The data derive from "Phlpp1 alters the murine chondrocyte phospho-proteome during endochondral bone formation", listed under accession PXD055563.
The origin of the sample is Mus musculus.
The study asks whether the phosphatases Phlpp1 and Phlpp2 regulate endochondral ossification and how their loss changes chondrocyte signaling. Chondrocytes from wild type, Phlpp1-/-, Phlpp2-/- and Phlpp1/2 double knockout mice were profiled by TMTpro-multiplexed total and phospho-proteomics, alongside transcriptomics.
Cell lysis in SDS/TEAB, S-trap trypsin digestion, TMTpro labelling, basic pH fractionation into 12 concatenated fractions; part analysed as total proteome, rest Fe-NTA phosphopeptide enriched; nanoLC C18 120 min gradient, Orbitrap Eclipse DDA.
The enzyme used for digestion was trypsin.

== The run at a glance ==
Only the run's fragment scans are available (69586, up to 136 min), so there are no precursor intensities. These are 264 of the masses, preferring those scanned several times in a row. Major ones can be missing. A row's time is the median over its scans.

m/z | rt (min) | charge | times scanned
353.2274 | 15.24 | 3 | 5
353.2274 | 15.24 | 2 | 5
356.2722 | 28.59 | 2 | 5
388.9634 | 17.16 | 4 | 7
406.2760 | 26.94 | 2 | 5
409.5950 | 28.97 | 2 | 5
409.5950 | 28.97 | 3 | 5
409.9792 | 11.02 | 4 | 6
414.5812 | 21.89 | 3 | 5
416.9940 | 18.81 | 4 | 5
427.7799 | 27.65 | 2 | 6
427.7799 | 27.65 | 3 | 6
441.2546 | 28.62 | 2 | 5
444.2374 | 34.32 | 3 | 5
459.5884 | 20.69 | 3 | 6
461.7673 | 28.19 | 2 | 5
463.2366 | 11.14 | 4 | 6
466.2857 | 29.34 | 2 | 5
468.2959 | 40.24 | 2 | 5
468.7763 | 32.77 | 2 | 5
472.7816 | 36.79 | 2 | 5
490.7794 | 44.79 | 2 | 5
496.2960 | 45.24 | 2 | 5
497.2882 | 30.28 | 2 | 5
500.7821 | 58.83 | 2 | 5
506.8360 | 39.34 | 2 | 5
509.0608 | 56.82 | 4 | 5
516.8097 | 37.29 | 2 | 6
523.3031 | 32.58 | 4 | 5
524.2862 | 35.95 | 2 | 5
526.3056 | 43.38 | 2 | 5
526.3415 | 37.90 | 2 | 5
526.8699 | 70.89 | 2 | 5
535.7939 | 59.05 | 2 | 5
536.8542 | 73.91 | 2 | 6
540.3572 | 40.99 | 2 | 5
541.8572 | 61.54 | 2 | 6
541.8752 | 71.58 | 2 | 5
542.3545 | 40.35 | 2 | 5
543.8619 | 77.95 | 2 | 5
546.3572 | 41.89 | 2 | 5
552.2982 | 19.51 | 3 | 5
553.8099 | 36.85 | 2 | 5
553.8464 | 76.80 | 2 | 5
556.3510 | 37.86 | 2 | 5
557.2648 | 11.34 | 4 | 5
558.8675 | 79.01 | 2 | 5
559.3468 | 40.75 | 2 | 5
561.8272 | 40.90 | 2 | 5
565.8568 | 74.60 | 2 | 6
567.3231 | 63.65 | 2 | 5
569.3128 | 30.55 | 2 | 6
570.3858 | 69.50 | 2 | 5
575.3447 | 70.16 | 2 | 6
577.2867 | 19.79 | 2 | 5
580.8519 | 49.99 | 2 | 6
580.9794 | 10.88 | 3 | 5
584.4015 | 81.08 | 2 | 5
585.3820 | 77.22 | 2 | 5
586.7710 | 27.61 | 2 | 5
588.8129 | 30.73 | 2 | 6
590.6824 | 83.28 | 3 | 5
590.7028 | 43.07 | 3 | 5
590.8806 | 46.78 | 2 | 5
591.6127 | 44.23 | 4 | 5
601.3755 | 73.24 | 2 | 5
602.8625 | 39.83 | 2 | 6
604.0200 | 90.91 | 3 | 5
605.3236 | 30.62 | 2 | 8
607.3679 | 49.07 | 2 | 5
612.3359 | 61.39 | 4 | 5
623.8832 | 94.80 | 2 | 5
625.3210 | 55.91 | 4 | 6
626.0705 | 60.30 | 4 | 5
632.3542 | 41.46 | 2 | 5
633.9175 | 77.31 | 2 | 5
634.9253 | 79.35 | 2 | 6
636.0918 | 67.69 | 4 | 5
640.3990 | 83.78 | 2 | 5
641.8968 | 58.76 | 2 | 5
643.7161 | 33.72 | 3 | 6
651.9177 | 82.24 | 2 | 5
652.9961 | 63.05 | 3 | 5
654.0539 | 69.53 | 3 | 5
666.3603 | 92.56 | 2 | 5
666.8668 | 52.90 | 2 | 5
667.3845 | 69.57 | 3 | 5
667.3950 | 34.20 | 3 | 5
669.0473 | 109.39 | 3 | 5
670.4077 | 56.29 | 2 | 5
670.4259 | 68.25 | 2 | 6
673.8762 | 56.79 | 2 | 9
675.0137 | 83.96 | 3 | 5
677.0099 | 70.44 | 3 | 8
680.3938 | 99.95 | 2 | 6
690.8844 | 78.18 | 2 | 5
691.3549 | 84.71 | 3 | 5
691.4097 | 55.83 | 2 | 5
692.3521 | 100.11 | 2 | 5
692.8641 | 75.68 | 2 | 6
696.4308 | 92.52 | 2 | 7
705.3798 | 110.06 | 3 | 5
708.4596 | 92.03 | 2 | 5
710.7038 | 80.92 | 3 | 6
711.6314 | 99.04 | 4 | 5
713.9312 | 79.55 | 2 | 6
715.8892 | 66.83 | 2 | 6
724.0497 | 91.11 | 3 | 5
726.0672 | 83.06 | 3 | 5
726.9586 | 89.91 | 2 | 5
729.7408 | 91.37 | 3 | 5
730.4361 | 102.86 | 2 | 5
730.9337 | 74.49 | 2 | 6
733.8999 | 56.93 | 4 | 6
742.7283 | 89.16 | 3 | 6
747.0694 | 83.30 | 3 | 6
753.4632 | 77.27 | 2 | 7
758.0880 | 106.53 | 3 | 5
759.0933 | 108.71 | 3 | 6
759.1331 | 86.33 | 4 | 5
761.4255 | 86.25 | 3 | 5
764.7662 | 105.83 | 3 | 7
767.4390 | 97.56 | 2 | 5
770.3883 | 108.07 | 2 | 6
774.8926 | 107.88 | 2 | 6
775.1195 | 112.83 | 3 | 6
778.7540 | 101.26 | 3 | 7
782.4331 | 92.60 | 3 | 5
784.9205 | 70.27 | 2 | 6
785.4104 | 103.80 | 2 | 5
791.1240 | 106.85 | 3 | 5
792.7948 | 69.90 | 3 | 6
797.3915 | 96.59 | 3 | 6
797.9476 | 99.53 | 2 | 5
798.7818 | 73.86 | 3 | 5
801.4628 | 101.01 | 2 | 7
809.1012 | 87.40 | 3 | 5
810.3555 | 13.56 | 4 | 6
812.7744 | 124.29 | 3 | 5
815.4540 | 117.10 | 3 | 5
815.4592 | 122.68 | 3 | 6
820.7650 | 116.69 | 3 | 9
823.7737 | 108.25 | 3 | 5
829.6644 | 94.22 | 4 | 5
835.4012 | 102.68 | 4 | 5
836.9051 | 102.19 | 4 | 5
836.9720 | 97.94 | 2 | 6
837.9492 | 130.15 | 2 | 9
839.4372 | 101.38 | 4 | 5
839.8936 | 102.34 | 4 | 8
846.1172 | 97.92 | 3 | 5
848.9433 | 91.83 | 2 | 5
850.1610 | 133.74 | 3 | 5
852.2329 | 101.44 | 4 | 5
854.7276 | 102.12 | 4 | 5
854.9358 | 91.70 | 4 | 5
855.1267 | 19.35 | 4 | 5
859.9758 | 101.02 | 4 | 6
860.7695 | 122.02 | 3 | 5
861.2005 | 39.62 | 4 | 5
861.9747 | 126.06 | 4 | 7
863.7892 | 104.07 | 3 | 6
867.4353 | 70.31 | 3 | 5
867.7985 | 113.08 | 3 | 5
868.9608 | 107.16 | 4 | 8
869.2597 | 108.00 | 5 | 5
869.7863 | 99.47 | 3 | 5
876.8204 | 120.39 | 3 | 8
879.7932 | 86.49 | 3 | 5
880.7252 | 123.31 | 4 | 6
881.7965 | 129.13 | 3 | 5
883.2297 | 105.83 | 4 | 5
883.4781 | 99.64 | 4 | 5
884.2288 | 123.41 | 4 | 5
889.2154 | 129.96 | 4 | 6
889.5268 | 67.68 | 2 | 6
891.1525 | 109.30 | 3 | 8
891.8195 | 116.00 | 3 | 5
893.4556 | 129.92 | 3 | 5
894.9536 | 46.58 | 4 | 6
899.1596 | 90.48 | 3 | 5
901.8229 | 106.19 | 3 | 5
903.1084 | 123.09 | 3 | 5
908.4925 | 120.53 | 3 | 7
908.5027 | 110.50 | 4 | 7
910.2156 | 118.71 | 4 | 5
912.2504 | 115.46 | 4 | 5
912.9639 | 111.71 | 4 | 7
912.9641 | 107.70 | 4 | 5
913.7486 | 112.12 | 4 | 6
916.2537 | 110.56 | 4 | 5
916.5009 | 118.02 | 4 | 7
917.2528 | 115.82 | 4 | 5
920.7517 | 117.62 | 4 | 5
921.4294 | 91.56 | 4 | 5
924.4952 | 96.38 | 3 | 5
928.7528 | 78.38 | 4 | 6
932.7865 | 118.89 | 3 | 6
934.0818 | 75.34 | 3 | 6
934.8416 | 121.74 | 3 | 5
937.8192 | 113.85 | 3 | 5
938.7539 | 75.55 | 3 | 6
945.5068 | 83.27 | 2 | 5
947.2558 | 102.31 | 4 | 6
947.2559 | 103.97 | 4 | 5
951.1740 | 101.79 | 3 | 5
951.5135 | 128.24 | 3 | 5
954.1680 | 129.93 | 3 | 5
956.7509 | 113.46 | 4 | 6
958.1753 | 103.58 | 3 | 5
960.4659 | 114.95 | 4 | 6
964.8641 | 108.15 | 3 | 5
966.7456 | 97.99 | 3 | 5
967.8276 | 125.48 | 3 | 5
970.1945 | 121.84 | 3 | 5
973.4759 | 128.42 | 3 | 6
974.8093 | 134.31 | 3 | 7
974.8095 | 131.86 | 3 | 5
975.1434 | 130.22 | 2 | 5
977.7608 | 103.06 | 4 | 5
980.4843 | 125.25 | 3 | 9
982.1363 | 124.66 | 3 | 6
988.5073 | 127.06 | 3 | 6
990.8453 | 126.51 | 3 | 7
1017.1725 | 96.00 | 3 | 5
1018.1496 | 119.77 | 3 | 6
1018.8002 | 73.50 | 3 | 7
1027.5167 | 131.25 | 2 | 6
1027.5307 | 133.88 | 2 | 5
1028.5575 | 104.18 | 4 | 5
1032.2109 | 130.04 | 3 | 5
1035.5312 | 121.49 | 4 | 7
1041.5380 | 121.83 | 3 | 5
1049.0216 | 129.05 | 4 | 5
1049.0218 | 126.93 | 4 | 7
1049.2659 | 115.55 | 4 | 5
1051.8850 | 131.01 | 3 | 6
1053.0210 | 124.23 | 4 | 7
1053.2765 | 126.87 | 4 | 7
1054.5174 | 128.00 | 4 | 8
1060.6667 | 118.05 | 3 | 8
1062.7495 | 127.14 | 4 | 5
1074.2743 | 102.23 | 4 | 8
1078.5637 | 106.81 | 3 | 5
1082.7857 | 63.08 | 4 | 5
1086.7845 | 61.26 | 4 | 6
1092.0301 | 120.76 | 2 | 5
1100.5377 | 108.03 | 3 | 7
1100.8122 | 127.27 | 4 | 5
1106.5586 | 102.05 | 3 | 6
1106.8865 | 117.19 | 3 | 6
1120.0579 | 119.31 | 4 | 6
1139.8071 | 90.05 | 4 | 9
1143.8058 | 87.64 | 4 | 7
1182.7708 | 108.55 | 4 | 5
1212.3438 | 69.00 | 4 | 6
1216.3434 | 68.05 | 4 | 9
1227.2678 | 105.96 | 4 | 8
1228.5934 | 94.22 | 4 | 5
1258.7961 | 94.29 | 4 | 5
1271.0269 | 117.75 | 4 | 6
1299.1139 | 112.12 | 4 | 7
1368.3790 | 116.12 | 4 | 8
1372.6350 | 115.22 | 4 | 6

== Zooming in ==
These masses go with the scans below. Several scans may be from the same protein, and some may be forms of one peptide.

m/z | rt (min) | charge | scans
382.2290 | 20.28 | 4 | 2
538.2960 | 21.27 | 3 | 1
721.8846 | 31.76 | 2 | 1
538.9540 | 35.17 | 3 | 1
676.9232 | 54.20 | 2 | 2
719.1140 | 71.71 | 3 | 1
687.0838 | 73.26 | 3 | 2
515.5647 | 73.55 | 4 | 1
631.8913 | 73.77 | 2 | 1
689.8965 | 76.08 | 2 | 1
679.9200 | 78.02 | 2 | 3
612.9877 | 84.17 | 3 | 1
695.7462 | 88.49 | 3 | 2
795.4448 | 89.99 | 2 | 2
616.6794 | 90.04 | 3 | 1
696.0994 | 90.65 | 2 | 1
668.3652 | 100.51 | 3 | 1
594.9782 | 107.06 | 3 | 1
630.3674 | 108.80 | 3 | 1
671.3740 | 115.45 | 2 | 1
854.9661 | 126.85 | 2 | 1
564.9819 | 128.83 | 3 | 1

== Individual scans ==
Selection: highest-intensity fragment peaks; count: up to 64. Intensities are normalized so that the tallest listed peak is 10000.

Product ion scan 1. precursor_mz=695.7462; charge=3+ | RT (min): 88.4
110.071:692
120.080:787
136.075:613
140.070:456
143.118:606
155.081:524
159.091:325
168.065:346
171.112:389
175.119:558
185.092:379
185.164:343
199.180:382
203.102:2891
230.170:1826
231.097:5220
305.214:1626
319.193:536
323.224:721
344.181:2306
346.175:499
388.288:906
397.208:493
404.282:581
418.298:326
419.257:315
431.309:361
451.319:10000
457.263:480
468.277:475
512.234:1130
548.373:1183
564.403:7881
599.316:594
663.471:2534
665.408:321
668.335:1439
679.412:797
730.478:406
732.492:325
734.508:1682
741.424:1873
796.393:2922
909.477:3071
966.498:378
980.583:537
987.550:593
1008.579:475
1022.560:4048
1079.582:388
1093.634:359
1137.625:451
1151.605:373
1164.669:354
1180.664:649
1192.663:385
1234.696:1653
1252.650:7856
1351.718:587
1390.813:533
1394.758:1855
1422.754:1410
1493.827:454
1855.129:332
Fragment annotation: 451.319 is y1; 564.403 is y2; 663.471 is y3; 734.508 is y4; 1855.129 is y14; 231.097 is b2; 344.181 is b3; 457.263 is b4; 741.424 is b6; 1008.579 is b9; 1137.625 is b10; 1252.650 is b11; 1351.718 is b12; 1422.754 is b13; 203.102 is a2; 980.583 is a9; 1394.758 is a13; 143.118 is int. GI-CO; 155.081 is int. PG; 171.112 is int. GI; 397.208 is int. PGIE; 512.234 is int. PGIED; 305.214 is intact tag
Candidates:
1. TELLQRPGIEDVAVLK(+304.21) (firm, 99%)

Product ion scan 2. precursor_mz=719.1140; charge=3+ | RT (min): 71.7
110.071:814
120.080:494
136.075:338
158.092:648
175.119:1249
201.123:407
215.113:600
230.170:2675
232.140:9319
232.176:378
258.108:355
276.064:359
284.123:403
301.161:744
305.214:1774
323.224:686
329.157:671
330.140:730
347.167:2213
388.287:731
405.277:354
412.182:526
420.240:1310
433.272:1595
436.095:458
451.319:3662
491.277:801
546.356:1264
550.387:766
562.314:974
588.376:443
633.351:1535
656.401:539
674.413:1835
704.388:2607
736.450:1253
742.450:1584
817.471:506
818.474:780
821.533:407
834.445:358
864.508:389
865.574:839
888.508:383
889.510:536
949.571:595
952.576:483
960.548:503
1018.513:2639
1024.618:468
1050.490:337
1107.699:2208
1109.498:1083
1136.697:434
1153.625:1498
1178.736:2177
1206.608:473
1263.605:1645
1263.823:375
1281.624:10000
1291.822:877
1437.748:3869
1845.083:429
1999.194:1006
Fragment annotation: 451.319 is y1; 550.387 is y2; 736.450 is y4; 864.508 is y5; 865.574 is b2; 1107.699 is b4; 1178.736 is b5; 1291.822 is b6; 1263.823 is a6; 305.214 is intact tag
Candidates:
1. (+304.21)-K(+304.21)QIEALQGEVK(+304.21) (fair, 70%)
2. (+304.21)-QK(+304.21)IEALQGEVK(+304.21) (speculative, 20%)

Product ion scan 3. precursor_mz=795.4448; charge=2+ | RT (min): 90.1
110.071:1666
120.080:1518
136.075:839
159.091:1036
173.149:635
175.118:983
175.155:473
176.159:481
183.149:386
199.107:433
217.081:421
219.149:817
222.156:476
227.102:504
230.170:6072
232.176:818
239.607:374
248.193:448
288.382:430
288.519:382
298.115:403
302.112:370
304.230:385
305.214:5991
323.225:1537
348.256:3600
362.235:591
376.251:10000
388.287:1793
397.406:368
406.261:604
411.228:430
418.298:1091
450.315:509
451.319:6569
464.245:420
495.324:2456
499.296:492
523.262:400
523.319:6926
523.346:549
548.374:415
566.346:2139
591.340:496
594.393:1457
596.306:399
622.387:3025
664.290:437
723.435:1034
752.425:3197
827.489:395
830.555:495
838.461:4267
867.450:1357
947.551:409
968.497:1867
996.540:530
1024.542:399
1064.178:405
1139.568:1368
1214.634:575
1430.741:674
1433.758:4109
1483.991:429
Fragment annotation: 451.319 is y1; 566.346 is y2; 752.425 is y3; 867.450 is y4; 968.497 is y5; 1214.634 is y7; 376.251 is b1; 523.319 is b2; 622.387 is b3; 723.435 is b4; 838.461 is b5; 1024.542 is b6; 1139.568 is b7; 348.256 is a1; 495.324 is a2; 594.393 is a3; 996.540 is a6; 217.081 is int. TD; 302.112 is int. DW; 120.080 is imm(F); 159.091 is imm(W); 305.214 is intact tag
Candidates:
1. (+304.21)-AFVTDWDK(+304.21) (firm, 99%)

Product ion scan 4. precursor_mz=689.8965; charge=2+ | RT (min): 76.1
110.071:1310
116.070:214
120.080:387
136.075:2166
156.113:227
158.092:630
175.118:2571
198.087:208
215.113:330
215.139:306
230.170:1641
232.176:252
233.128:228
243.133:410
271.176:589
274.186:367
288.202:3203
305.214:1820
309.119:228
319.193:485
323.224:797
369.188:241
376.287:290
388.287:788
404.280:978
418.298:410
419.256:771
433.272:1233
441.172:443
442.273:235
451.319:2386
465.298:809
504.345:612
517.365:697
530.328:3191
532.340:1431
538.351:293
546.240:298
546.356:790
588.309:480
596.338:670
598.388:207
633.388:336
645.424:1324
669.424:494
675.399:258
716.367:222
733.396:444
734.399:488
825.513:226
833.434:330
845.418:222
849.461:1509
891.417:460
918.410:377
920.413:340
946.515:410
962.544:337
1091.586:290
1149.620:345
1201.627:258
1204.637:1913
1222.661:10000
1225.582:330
Fragment annotation: 175.118 is y1; 288.202 is y2; 530.328 is y4; 833.434 is y7; 946.515 is y8; 433.272 is b1; 546.356 is b2; 633.388 is b3; 849.461 is b5; 962.544 is b6; 1091.586 is b7; 158.092 is y1-NH3; 271.176 is y2-NH3; 305.214 is intact tag
Candidates:
1. (+304.21)-QLSTDLELR (firm, 99%)

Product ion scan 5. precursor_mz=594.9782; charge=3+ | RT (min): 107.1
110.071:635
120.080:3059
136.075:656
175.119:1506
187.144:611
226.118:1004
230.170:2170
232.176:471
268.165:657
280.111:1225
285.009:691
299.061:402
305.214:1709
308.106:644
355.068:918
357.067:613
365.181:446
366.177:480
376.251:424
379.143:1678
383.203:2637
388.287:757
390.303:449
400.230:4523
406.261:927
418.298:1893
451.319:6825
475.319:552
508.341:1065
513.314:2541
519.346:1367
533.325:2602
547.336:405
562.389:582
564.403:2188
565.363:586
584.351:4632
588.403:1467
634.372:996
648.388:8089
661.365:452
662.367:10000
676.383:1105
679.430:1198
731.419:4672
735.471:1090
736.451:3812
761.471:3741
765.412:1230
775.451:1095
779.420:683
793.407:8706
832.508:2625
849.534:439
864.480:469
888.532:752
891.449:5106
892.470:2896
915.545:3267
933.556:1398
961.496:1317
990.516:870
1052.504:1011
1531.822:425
Fragment annotation: 175.119 is y1; 400.230 is y3; 513.314 is y4; 584.351 is y5; 731.419 is y6; 891.449 is y7; 990.516 is y8; 418.298 is b1; 533.325 is b2; 662.367 is b3; 793.407 is b4; 892.470 is b5; 1052.504 is b6; 383.203 is y3-NH3; 390.303 is a1; 634.372 is a3; 765.412 is a4; 864.480 is a5; 226.118 is int. PQ; 280.111 is int. C(+57.02)F-CO; 308.106 is int. C(+57.02)F; 379.143 is int. C(+57.02)FA; 120.080 is imm(F); 305.214 is intact tag
Candidates:
1. (+304.21)-IDEMVC(+57.02)FALPQR (firm, 99%)

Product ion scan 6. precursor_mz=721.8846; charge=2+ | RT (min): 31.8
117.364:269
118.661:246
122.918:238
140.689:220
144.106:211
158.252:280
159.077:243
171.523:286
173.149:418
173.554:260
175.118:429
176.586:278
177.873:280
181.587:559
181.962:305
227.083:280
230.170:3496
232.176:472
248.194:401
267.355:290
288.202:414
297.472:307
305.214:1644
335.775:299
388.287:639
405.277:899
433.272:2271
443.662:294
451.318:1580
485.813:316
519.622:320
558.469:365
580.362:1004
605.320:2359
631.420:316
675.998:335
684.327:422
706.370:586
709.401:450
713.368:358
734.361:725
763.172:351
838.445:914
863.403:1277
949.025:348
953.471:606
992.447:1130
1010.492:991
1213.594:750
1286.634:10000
Fragment annotation: 451.318 is y1; 580.362 is y2; 709.401 is y3; 838.445 is y4; 953.471 is y5; 1010.492 is y6; 433.272 is b1; 605.320 is b3; 734.361 is b4; 863.403 is b5; 992.447 is b6; 405.277 is a1; 706.370 is a4; 713.368 is parent-NH3++; 305.214 is intact tag
Candidates:
1. (+304.21)-QGDEEEK(+304.21) (firm, 99%)

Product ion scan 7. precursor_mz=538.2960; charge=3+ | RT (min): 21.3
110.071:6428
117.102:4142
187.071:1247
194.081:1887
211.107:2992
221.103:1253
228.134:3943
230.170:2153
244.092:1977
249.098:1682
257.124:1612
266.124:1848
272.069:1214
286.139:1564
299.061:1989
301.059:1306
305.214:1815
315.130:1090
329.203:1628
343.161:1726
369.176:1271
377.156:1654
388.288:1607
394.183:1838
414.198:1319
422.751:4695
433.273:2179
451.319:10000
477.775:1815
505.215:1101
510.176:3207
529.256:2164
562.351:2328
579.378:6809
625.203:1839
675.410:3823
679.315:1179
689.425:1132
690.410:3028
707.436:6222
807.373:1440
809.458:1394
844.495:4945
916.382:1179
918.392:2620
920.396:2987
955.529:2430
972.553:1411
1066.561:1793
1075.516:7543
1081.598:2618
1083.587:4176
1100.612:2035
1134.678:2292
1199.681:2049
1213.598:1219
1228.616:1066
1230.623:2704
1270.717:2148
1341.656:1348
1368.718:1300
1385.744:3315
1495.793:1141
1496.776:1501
Fragment annotation: 451.319 is y1; 579.378 is y2; 707.436 is y3; 844.495 is y4; 422.751 is y4++; 972.553 is y5; 1100.612 is y6; 1199.681 is y7; 1270.717 is y8; 1385.744 is y9; 228.134 is b2; 343.161 is b3; 414.198 is b4; 562.351 is y2-NH3; 689.425 is y3-H2O; 690.410 is y3-NH3; 955.529 is y5-NH3; 1083.587 is y6-NH3; 1368.718 is y9-NH3; 1495.793 is y10-H2O; 1496.776 is y10-NH3; 211.107 is b2-NH3; 187.071 is int. DA; 244.092 is int. QD; 257.124 is int. QQ; 266.124 is int. QH; 286.139 is int. DAV; 315.130 is int. QDA; 394.183 is int. QQH; 110.071 is imm(H); 305.214 is intact tag
Candidates:
1. VQDAVQQHQQK(+304.21) (firm, 99%)

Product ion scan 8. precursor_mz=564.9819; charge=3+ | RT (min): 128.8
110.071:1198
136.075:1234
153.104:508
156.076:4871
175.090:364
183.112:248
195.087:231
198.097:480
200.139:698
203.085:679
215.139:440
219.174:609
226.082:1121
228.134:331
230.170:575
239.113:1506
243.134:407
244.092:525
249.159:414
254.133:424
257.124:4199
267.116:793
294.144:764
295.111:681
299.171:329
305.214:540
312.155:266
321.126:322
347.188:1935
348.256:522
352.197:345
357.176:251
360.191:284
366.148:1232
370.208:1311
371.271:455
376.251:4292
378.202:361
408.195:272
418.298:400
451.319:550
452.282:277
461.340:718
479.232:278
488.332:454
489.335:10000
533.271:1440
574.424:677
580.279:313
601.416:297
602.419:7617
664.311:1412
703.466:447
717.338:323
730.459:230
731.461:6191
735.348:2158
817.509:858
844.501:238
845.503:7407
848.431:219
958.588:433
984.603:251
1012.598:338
Fragment annotation: 156.076 is y1; 257.124 is y2; 370.208 is y3; 533.271 is y4; 664.311 is y5; 735.348 is y6; 848.431 is y7; 376.251 is b1; 489.335 is b2; 602.419 is b3; 731.461 is b4; 845.503 is b5; 958.588 is b6; 239.113 is y2-H2O; 352.197 is y3-H2O; 717.338 is y6-H2O; 1012.598 is b7-NH3; 348.256 is a1; 461.340 is a2; 574.424 is a3; 703.466 is a4; 817.509 is a5; 175.090 is int. AM-CO; 200.139 is int. NI-CO; 203.085 is int. AM; 215.139 is int. LT; 226.082 is int. EN-H2O; 228.134 is int. NI; 243.134 is int. LE; 244.092 is int. EN; 267.116 is int. MY-CO; 295.111 is int. MY; 299.171 is int. NIA; 357.176 is int. LEN; 360.191 is int. YLT-H2O; 366.148 is int. AMY; 378.202 is int. YLT; 408.195 is int. MYL; 479.232 is int. IAMY; 110.071 is imm(H); 136.075 is imm(Y); 305.214 is intact tag
Candidates:
1. (+304.21)-ALLENIAMYLTH (firm, 99%)

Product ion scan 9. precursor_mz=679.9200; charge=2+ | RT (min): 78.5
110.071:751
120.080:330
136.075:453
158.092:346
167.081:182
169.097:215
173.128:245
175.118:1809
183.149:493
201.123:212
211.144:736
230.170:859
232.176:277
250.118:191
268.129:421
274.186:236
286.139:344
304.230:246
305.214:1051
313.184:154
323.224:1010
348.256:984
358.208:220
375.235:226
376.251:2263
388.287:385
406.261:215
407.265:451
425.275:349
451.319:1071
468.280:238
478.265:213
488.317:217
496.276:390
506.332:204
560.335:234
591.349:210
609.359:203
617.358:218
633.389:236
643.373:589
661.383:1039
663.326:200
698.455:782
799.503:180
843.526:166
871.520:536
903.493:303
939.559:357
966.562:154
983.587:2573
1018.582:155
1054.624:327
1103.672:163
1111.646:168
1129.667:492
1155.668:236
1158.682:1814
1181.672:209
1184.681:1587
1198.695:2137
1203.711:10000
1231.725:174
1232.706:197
Fragment annotation: 175.118 is y1; 274.186 is y2; 375.235 is y3; 488.317 is y4; 698.455 is y6; 799.503 is y7; 983.587 is y9; 376.251 is b1; 560.335 is b3; 661.383 is b4; 871.520 is b6; 158.092 is y1-NH3; 358.208 is y3-NH3; 966.562 is y9-NH3; 643.373 is b4-H2O; 348.256 is a1; 633.389 is a4; 843.526 is a6; 268.129 is int. PST-H2O; 286.139 is int. PST; 425.275 is int. TPLL; 496.276 is int. PSTPL; 609.359 is int. PSTPLL; 305.214 is intact tag
Candidates:
1. (+304.21)-APSTPLLTVR (firm, 99%)

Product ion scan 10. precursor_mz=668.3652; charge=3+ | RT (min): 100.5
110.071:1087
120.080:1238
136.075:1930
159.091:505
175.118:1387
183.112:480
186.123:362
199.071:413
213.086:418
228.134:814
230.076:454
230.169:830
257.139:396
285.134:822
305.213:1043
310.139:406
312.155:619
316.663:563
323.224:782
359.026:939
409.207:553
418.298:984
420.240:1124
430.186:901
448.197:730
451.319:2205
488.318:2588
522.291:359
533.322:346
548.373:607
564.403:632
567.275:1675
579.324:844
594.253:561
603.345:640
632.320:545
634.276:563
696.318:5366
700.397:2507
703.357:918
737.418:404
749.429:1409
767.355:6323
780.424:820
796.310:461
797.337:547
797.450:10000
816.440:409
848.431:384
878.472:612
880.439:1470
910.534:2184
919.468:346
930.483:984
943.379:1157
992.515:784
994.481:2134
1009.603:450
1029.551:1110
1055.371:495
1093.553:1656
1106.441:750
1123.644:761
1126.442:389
Fragment annotation: 175.118 is y1; 488.318 is y4; 603.345 is y5; 700.397 is y6; 797.450 is y7; 910.534 is y8; 1009.603 is y9; 1123.644 is y10; 420.240 is b1; 567.275 is b2; 696.318 is b3; 767.355 is b4; 880.439 is b5; 994.481 is b6; 1093.553 is b7; 186.123 is y3-H2O++; 780.424 is y7-NH3; 632.320 is b3-CH4SO; 703.357 is b4-CH4SO; 816.440 is b5-CH4SO; 930.483 is b6-CH4SO; 1029.551 is b7-CH4SO; 213.086 is int. PD; 228.134 is int. LN; 310.139 is int. PPD; 312.155 is int. PDV; 409.207 is int. PPDV; 522.291 is int. PPDVL; 305.213 is intact tag
Candidates:
1. (+304.21)-DM(+15.99)EALNVLPPDVLTR (firm, 99%)

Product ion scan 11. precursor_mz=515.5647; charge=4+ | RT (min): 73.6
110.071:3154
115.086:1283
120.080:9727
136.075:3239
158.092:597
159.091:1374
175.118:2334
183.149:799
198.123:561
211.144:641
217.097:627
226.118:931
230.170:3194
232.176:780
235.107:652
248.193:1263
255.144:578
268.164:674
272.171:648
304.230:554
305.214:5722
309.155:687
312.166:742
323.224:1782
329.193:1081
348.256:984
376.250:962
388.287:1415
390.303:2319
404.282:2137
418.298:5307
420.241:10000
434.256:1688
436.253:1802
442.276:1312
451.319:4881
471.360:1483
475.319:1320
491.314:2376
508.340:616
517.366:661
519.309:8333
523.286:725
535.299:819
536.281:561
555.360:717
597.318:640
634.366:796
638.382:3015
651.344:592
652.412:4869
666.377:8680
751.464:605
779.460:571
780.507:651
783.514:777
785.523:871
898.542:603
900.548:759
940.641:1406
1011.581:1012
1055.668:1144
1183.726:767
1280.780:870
Fragment annotation: 451.319 is y1; 940.641 is y3; 1055.668 is y4; 1183.726 is y5; 1280.780 is y6; 420.241 is b1; 519.309 is b2; 666.377 is b3; 779.460 is b4; 491.314 is a2; 638.382 is a3; 751.464 is a4; 183.149 is int. IP-CO; 198.123 is int. PQ-CO; 211.144 is int. IP; 226.118 is int. PQ; 120.080 is imm(F); 305.214 is intact tag
Candidates:
1. (+304.21)-DVFIPQDGK(+304.21)K(+304.21) (firm, 99%)

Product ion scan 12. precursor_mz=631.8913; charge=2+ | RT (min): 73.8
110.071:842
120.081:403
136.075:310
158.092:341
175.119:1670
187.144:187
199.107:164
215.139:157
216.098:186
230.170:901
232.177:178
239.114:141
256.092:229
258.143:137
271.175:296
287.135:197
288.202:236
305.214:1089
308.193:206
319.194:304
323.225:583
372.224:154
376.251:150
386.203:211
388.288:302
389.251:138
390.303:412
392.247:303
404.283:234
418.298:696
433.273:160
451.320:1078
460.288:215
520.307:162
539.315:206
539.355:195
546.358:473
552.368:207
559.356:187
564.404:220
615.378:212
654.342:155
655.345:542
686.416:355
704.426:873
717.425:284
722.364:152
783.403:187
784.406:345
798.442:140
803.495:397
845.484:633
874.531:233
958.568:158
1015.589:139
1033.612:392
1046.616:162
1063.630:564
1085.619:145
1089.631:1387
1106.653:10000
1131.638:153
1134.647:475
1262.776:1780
Fragment annotation: 175.119 is y1; 288.202 is y2; 389.251 is y3; 460.288 is y4; 559.356 is y5; 717.425 is y7; 845.484 is y8; 418.298 is b1; 546.358 is b2; 704.426 is b4; 803.495 is b5; 874.531 is b6; 158.092 is y1-NH3; 271.175 is y2-NH3; 372.224 is y3-NH3; 615.378 is b3-H2O; 686.416 is b4-H2O; 390.303 is a1; 1262.776 is parent; 258.143 is int. SAV; 287.135 is int. QSA; 386.203 is int. QSAV; 305.214 is intact tag
Candidates:
1. (+304.21)-IQSAVATLR (firm, 99%)

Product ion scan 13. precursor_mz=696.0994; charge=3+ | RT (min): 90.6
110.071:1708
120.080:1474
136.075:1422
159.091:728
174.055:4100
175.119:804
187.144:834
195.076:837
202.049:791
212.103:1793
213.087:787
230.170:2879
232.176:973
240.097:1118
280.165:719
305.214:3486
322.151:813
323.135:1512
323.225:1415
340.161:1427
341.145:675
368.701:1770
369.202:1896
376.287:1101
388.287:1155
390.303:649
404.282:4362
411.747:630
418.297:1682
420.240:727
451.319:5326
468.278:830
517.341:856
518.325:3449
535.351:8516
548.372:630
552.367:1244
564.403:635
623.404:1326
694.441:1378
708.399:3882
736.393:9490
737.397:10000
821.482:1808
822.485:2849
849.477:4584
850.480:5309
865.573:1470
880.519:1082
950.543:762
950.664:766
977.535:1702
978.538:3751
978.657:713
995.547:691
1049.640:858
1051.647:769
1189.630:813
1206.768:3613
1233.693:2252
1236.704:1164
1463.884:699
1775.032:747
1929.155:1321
Fragment annotation: 451.319 is y1; 552.367 is y2; 623.404 is y3; 694.441 is y4; 880.519 is y5; 995.547 is y6; 865.573 is b2; 978.657 is b3; 1206.768 is b5; 1463.884 is b7; 977.535 is y6-H2O; 950.664 is a3; 159.091 is imm(W); 305.214 is intact tag
Candidates:
1. (+304.21)-K(+304.21)QILDWAATK(+304.21) (firm, 99%)

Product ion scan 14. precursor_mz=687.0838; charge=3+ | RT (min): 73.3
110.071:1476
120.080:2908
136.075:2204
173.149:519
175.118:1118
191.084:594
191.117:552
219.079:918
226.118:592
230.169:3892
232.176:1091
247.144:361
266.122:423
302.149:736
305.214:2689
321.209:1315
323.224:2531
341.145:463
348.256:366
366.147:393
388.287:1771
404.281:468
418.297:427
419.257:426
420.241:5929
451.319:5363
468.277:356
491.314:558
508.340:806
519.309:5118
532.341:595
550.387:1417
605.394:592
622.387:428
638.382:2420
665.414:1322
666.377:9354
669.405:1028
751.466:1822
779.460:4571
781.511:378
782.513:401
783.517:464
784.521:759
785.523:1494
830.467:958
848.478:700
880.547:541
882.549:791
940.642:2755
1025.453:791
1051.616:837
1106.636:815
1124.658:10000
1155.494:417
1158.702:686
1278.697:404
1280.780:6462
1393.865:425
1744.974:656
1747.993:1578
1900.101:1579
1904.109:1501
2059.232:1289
Same neutral mass as scan 11, at another charge and at about the same time. Shared peaks include that scan's b1, b2, b3, b4, y1, y3 and y6.
Fragment annotation: 451.319 is y1; 940.642 is y3; 1280.780 is y6; 1393.865 is y7; 420.241 is b1; 519.309 is b2; 666.377 is b3; 779.460 is b4; 491.314 is a2; 638.382 is a3; 751.466 is a4; 2059.232 is parent; 226.118 is int. PQ; 247.144 is int. VF; 341.145 is int. PQD; 830.467 is int. PQDGK(+304.21); 120.080 is imm(F); 305.214 is intact tag
Candidates:
1. (+304.21)-DVFIPQDGK(+304.21)K(+304.21) (firm, 98%)

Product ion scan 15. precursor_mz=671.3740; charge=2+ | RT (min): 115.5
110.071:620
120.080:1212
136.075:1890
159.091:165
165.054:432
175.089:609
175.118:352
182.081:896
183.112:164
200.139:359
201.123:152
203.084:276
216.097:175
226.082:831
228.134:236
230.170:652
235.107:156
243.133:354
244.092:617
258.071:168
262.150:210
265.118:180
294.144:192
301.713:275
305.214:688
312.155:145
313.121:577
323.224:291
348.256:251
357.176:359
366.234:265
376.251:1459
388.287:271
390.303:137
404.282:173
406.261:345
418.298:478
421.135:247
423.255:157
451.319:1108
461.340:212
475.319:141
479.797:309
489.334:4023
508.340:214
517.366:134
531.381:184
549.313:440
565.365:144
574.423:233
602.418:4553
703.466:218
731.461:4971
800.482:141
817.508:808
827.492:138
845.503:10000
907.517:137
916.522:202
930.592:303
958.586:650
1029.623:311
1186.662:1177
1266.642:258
Relative to scan 8, this peptide measures about 351.19 Da lighter. The peaks in common include that scan's b1, b2, b3, b4, b5 and b6. Shifted by that mass: that scan's y4 to 182.081 (y1 here), y5 to 313.121 (y2 here).
Fragment annotation: 182.081 is y1; 313.121 is y2; 376.251 is b1; 489.334 is b2; 602.418 is b3; 731.461 is b4; 845.503 is b5; 958.586 is b6; 1029.623 is b7; 827.492 is b5-H2O; 348.256 is a1; 461.340 is a2; 574.423 is a3; 703.466 is a4; 817.508 is a5; 930.592 is a6; 175.089 is int. AM-CO; 200.139 is int. NI-CO; 203.084 is int. AM; 216.097 is int. EN-CO; 226.082 is int. EN-H2O; 228.134 is int. NI; 243.133 is int. LE; 244.092 is int. EN; 357.176 is int. LEN; 136.075 is imm(Y); 305.214 is intact tag
Candidates:
1. (+304.21)-ALLENIAMY (firm, 99%)

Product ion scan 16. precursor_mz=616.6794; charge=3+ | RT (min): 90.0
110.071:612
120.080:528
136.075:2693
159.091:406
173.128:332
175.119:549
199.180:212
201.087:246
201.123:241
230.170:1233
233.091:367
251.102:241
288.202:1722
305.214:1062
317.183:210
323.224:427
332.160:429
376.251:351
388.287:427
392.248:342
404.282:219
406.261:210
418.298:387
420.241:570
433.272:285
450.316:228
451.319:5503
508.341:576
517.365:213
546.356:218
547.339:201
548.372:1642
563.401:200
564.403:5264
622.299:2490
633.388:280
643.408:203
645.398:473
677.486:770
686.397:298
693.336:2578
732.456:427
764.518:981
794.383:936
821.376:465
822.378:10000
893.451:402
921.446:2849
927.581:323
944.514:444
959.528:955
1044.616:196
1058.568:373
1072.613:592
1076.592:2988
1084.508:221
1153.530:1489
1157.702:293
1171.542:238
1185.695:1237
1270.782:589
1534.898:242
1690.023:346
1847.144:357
Fragment annotation: 451.319 is y1; 564.403 is y2; 677.486 is y3; 764.518 is y4; 927.581 is y5; 420.241 is b1; 622.299 is b3; 693.336 is b4; 822.378 is b5; 921.446 is b6; 1084.508 is b7; 1171.542 is b8; 1153.530 is b8-H2O; 392.248 is a1; 794.383 is a5; 893.451 is a6; 173.128 is int. SI-CO; 201.087 is int. AE; 201.123 is int. SI; 233.091 is int. YS-H2O; 251.102 is int. YS; 136.075 is imm(Y); 305.214 is intact tag
Candidates:
1. (+304.21)-DSDAEVYSIIK(+304.21) (firm, 99%)

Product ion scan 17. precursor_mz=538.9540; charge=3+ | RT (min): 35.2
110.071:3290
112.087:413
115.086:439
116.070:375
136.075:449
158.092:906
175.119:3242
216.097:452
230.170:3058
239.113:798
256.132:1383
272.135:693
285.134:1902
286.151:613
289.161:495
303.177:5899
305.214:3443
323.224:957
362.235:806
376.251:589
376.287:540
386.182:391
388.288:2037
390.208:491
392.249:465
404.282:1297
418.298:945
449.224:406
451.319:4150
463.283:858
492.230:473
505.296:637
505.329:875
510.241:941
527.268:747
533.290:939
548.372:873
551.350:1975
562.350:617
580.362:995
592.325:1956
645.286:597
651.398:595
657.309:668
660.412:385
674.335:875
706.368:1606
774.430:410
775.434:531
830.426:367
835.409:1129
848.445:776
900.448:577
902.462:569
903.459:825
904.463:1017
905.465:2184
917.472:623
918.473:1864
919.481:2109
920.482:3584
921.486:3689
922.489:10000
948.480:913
Fragment annotation: 451.319 is y1; 580.362 is y2; 651.398 is y3; 362.235 is b1; 463.283 is b2; 592.325 is b3; 706.368 is b4; 835.409 is b5; 562.350 is y2-H2O; 305.214 is intact tag
Candidates:
1. (+304.21)-GTENEEAEK(+304.21) (good, 90%)

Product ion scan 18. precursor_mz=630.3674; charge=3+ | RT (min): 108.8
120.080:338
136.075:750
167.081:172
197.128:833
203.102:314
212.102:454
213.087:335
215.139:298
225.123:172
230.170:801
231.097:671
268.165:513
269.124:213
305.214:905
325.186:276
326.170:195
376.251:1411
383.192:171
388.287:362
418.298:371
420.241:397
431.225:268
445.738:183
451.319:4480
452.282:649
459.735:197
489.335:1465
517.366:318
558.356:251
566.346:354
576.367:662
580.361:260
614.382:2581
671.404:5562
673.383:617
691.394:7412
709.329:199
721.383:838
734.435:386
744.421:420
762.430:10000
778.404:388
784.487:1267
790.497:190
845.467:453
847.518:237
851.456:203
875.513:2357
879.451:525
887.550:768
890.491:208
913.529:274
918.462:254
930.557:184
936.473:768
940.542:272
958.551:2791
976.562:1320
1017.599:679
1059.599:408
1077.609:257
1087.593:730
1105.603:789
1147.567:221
Fragment annotation: 451.319 is y1; 614.382 is y2; 671.404 is y3; 784.487 is y4; 913.529 is y5; 376.251 is b1; 489.335 is b2; 576.367 is b3; 691.394 is b4; 762.430 is b5; 875.513 is b6; 976.562 is b7; 1105.603 is b8; 558.356 is b3-H2O; 673.383 is b4-H2O; 744.421 is b5-H2O; 958.551 is b7-H2O; 1087.593 is b8-H2O; 734.435 is a5; 847.518 is a6; 1077.609 is a8; 197.128 is int. LT-H2O; 203.102 is int. TE-CO; 213.087 is int. TE-H2O; 215.139 is int. LT; 231.097 is int. TE; 136.075 is imm(Y); 305.214 is intact tag
Candidates:
1. (+304.21)-ALSDALTELGYK(+304.21) (firm, 99%)

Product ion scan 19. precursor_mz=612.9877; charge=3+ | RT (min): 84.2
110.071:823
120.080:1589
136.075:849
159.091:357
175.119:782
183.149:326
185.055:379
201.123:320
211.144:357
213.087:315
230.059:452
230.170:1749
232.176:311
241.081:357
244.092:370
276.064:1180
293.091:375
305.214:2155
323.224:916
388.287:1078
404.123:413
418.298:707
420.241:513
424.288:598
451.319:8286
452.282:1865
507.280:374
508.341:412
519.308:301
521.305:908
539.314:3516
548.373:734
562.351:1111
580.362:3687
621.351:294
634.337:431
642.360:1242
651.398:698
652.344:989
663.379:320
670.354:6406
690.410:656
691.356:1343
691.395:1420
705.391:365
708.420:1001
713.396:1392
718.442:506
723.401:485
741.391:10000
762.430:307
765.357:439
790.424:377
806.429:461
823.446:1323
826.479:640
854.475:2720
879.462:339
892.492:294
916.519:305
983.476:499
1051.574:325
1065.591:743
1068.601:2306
Fragment annotation: 451.319 is y1; 580.362 is y2; 708.420 is y3; 823.446 is y4; 983.476 is y5; 452.282 is b1; 539.314 is b2; 670.354 is b3; 741.391 is b4; 854.475 is b5; 562.351 is y2-H2O; 690.410 is y3-H2O; 691.395 is y3-NH3; 521.305 is b2-H2O; 652.344 is b3-H2O; 424.288 is a1; 642.360 is a3; 713.396 is a4; 826.479 is a5; 244.092 is int. DQ; 276.064 is int. C(+57.02)D; 404.123 is int. C(+57.02)DQ; 120.080 is imm(F); 305.214 is intact tag
Candidates:
1. (+304.21)-FSMALC(+57.02)DQEK(+304.21) (firm, 99%)

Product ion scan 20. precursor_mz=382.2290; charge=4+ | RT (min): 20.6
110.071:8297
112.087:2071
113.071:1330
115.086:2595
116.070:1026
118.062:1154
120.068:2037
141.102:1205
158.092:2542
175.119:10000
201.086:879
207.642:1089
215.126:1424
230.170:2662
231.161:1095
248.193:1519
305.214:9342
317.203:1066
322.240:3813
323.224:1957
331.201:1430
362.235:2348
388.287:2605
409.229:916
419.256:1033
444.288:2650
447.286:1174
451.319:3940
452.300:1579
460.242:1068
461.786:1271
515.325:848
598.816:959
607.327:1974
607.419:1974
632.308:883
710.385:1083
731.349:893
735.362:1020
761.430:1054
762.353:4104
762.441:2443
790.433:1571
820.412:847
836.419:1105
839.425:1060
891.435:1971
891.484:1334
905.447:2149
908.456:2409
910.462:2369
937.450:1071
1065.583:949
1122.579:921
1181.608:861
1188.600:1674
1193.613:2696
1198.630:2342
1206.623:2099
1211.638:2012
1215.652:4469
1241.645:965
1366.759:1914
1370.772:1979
Fragment annotation: 175.119 is y1; 607.419 is y2; 1065.583 is y6; 231.161 is b1++; 331.201 is b3++; 790.433 is b4; 460.242 is b5++; 158.092 is y1-NH3; 515.325 is b2-NH3; 762.441 is a4; 112.087 is imm(R-NH3); 305.214 is intact tag
Candidates:
1. (+304.21)-RAEEEK(+304.21)R (good, 85%)

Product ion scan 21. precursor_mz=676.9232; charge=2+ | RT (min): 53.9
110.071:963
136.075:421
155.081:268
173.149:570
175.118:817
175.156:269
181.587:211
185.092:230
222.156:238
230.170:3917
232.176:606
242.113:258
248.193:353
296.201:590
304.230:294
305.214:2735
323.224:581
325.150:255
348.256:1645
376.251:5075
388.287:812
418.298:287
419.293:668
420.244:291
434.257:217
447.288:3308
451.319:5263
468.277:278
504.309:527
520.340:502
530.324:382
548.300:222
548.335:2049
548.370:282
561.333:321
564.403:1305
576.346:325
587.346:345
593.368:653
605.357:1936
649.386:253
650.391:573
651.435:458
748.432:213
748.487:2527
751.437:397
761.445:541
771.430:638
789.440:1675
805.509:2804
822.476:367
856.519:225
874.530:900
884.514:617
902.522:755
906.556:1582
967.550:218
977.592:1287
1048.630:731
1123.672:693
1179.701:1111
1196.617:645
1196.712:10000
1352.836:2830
Fragment annotation: 451.319 is y1; 564.403 is y2; 906.556 is y5; 977.592 is y6; 376.251 is b1; 447.288 is b2; 561.333 is b3; 789.440 is b5; 902.522 is b6; 771.430 is b5-H2O; 884.514 is b6-H2O; 348.256 is a1; 419.293 is a2; 761.445 is a5; 874.530 is a6; 1352.836 is parent; 305.214 is intact tag
Candidates:
1. (+304.21)-AANLDLK(+304.21) (good, 90%)

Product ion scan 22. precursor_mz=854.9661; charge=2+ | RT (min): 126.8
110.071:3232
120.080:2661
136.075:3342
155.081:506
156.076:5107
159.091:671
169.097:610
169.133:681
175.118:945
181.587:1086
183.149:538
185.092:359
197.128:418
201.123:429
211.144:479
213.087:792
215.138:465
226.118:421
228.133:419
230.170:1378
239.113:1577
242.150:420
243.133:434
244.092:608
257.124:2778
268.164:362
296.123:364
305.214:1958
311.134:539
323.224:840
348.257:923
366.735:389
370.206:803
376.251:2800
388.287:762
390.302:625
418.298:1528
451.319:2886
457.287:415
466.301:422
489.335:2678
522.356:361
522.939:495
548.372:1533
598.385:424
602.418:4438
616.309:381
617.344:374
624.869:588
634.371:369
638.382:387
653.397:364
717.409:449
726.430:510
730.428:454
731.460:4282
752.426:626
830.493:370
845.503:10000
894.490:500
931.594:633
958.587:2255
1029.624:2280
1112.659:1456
Relative to scan 8, this peptide measures about 15.99 Da heavier. Recurring here: scan 8's b2, b3, b4, b5, b6, y1, y2 and y3.
Fragment annotation: 156.076 is y1; 257.124 is y2; 370.206 is y3; 376.251 is b1; 489.335 is b2; 602.418 is b3; 731.460 is b4; 845.503 is b5; 958.587 is b6; 1029.624 is b7; 239.113 is y2-H2O; 616.309 is y5-CH4SO; 1112.659 is b8-CH4SO; 348.257 is a1; 197.128 is int. LT-H2O; 215.138 is int. LT; 228.133 is int. NI; 243.133 is int. LE; 244.092 is int. EN; 110.071 is imm(H); 136.075 is imm(Y); 305.214 is intact tag
Candidates:
1. (+304.21)-ALLENIAM(+15.99)YLTH (firm, 99%)

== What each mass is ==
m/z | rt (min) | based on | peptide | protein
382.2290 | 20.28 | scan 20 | (+304.21)-RAEEEK(+304.21)R | Cars1 (or a close relative)
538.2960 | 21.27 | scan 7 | VQDAVQQHQQK(+304.21) | Atad3a
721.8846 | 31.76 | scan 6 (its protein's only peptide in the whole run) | (+304.21)-QGDEEEK(+304.21) | Smad5 (or a close relative) (rests on one peptide)
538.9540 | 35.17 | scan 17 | (+304.21)-GTENEEAEK(+304.21) | Pla2g4a
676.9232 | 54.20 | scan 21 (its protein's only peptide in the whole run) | (+304.21)-AANLDLK(+304.21) | Tmc1 (rests on one peptide)
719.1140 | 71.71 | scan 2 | (+304.21)-K(+304.21)QIEALQGEVK(+304.21) (uncertain) | Eea1, if the peptide is right
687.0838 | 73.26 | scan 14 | (+304.21)-DVFIPQDGK(+304.21)K(+304.21) | Cars1
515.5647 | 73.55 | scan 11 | (+304.21)-DVFIPQDGK(+304.21)K(+304.21) | Cars1
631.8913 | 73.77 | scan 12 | (+304.21)-IQSAVATLR | Shmt1
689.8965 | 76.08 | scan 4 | (+304.21)-QLSTDLELR | Eea1
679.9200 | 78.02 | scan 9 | (+304.21)-APSTPLLTVR | Eif2a
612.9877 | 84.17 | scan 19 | (+304.21)-FSMALC(+57.02)DQEK(+304.21) | Pla2g4a
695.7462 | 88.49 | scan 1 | TELLQRPGIEDVAVLK(+304.21) | Eea1
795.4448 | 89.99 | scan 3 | (+304.21)-AFVTDWDK(+304.21) | Atad3a
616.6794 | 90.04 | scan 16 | (+304.21)-DSDAEVYSIIK(+304.21) | Shmt1
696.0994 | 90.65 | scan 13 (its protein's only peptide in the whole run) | (+304.21)-K(+304.21)QILDWAATK(+304.21) | Eng (rests on one peptide)
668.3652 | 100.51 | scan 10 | (+304.21)-DM(+15.99)EALNVLPPDVLTR | Cars1
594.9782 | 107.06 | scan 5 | (+304.21)-IDEMVC(+57.02)FALPQR | Atad3a
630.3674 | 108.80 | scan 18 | (+304.21)-ALSDALTELGYK(+304.21) | Shmt1
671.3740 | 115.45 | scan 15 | (+304.21)-ALLENIAMY | Cars1
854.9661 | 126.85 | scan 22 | (+304.21)-ALLENIAM(+15.99)YLTH | Cars1
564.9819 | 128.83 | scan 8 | (+304.21)-ALLENIAMYLTH | Cars1

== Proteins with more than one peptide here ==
- Scans 1 and 4: 2 peptides of Early endosome antigen 1 (Eea1, Q8BL66). These scans cover residues 212-227 and 758-766 of its 1411 residues. Scan 2 may belong here too.
- Scans 3, 5 and 7: 3 peptides of ATPase family AAA domain-containing protein 3A (Atad3a, Q925I1). These scans cover residues 238-245, 466-477 and 557-567 of its 591 residues.
- Scans 8, 10, 11, 14, 15, 20 and 22: 5 peptides of Cysteine--tRNA ligase, cytoplasmic (Cars1, Q9ER72). These scans cover residues 123-132, 309-323, 625-636 and 739-745 of its 831 residues. 1 of the peptides could also come from a close relative.
- Scans 12, 16 and 18: 3 peptides of Serine hydroxymethyltransferase, cytosolic (Shmt1, P50431). These scans cover residues 22-32, 331-342 and 452-460 of its 478 residues.
- Scans 17 and 19: 2 peptides of Cytosolic phospholipase A2 (Pla2g4a, P47713). These scans cover residues 146-155 and 446-454 of its 748 residues.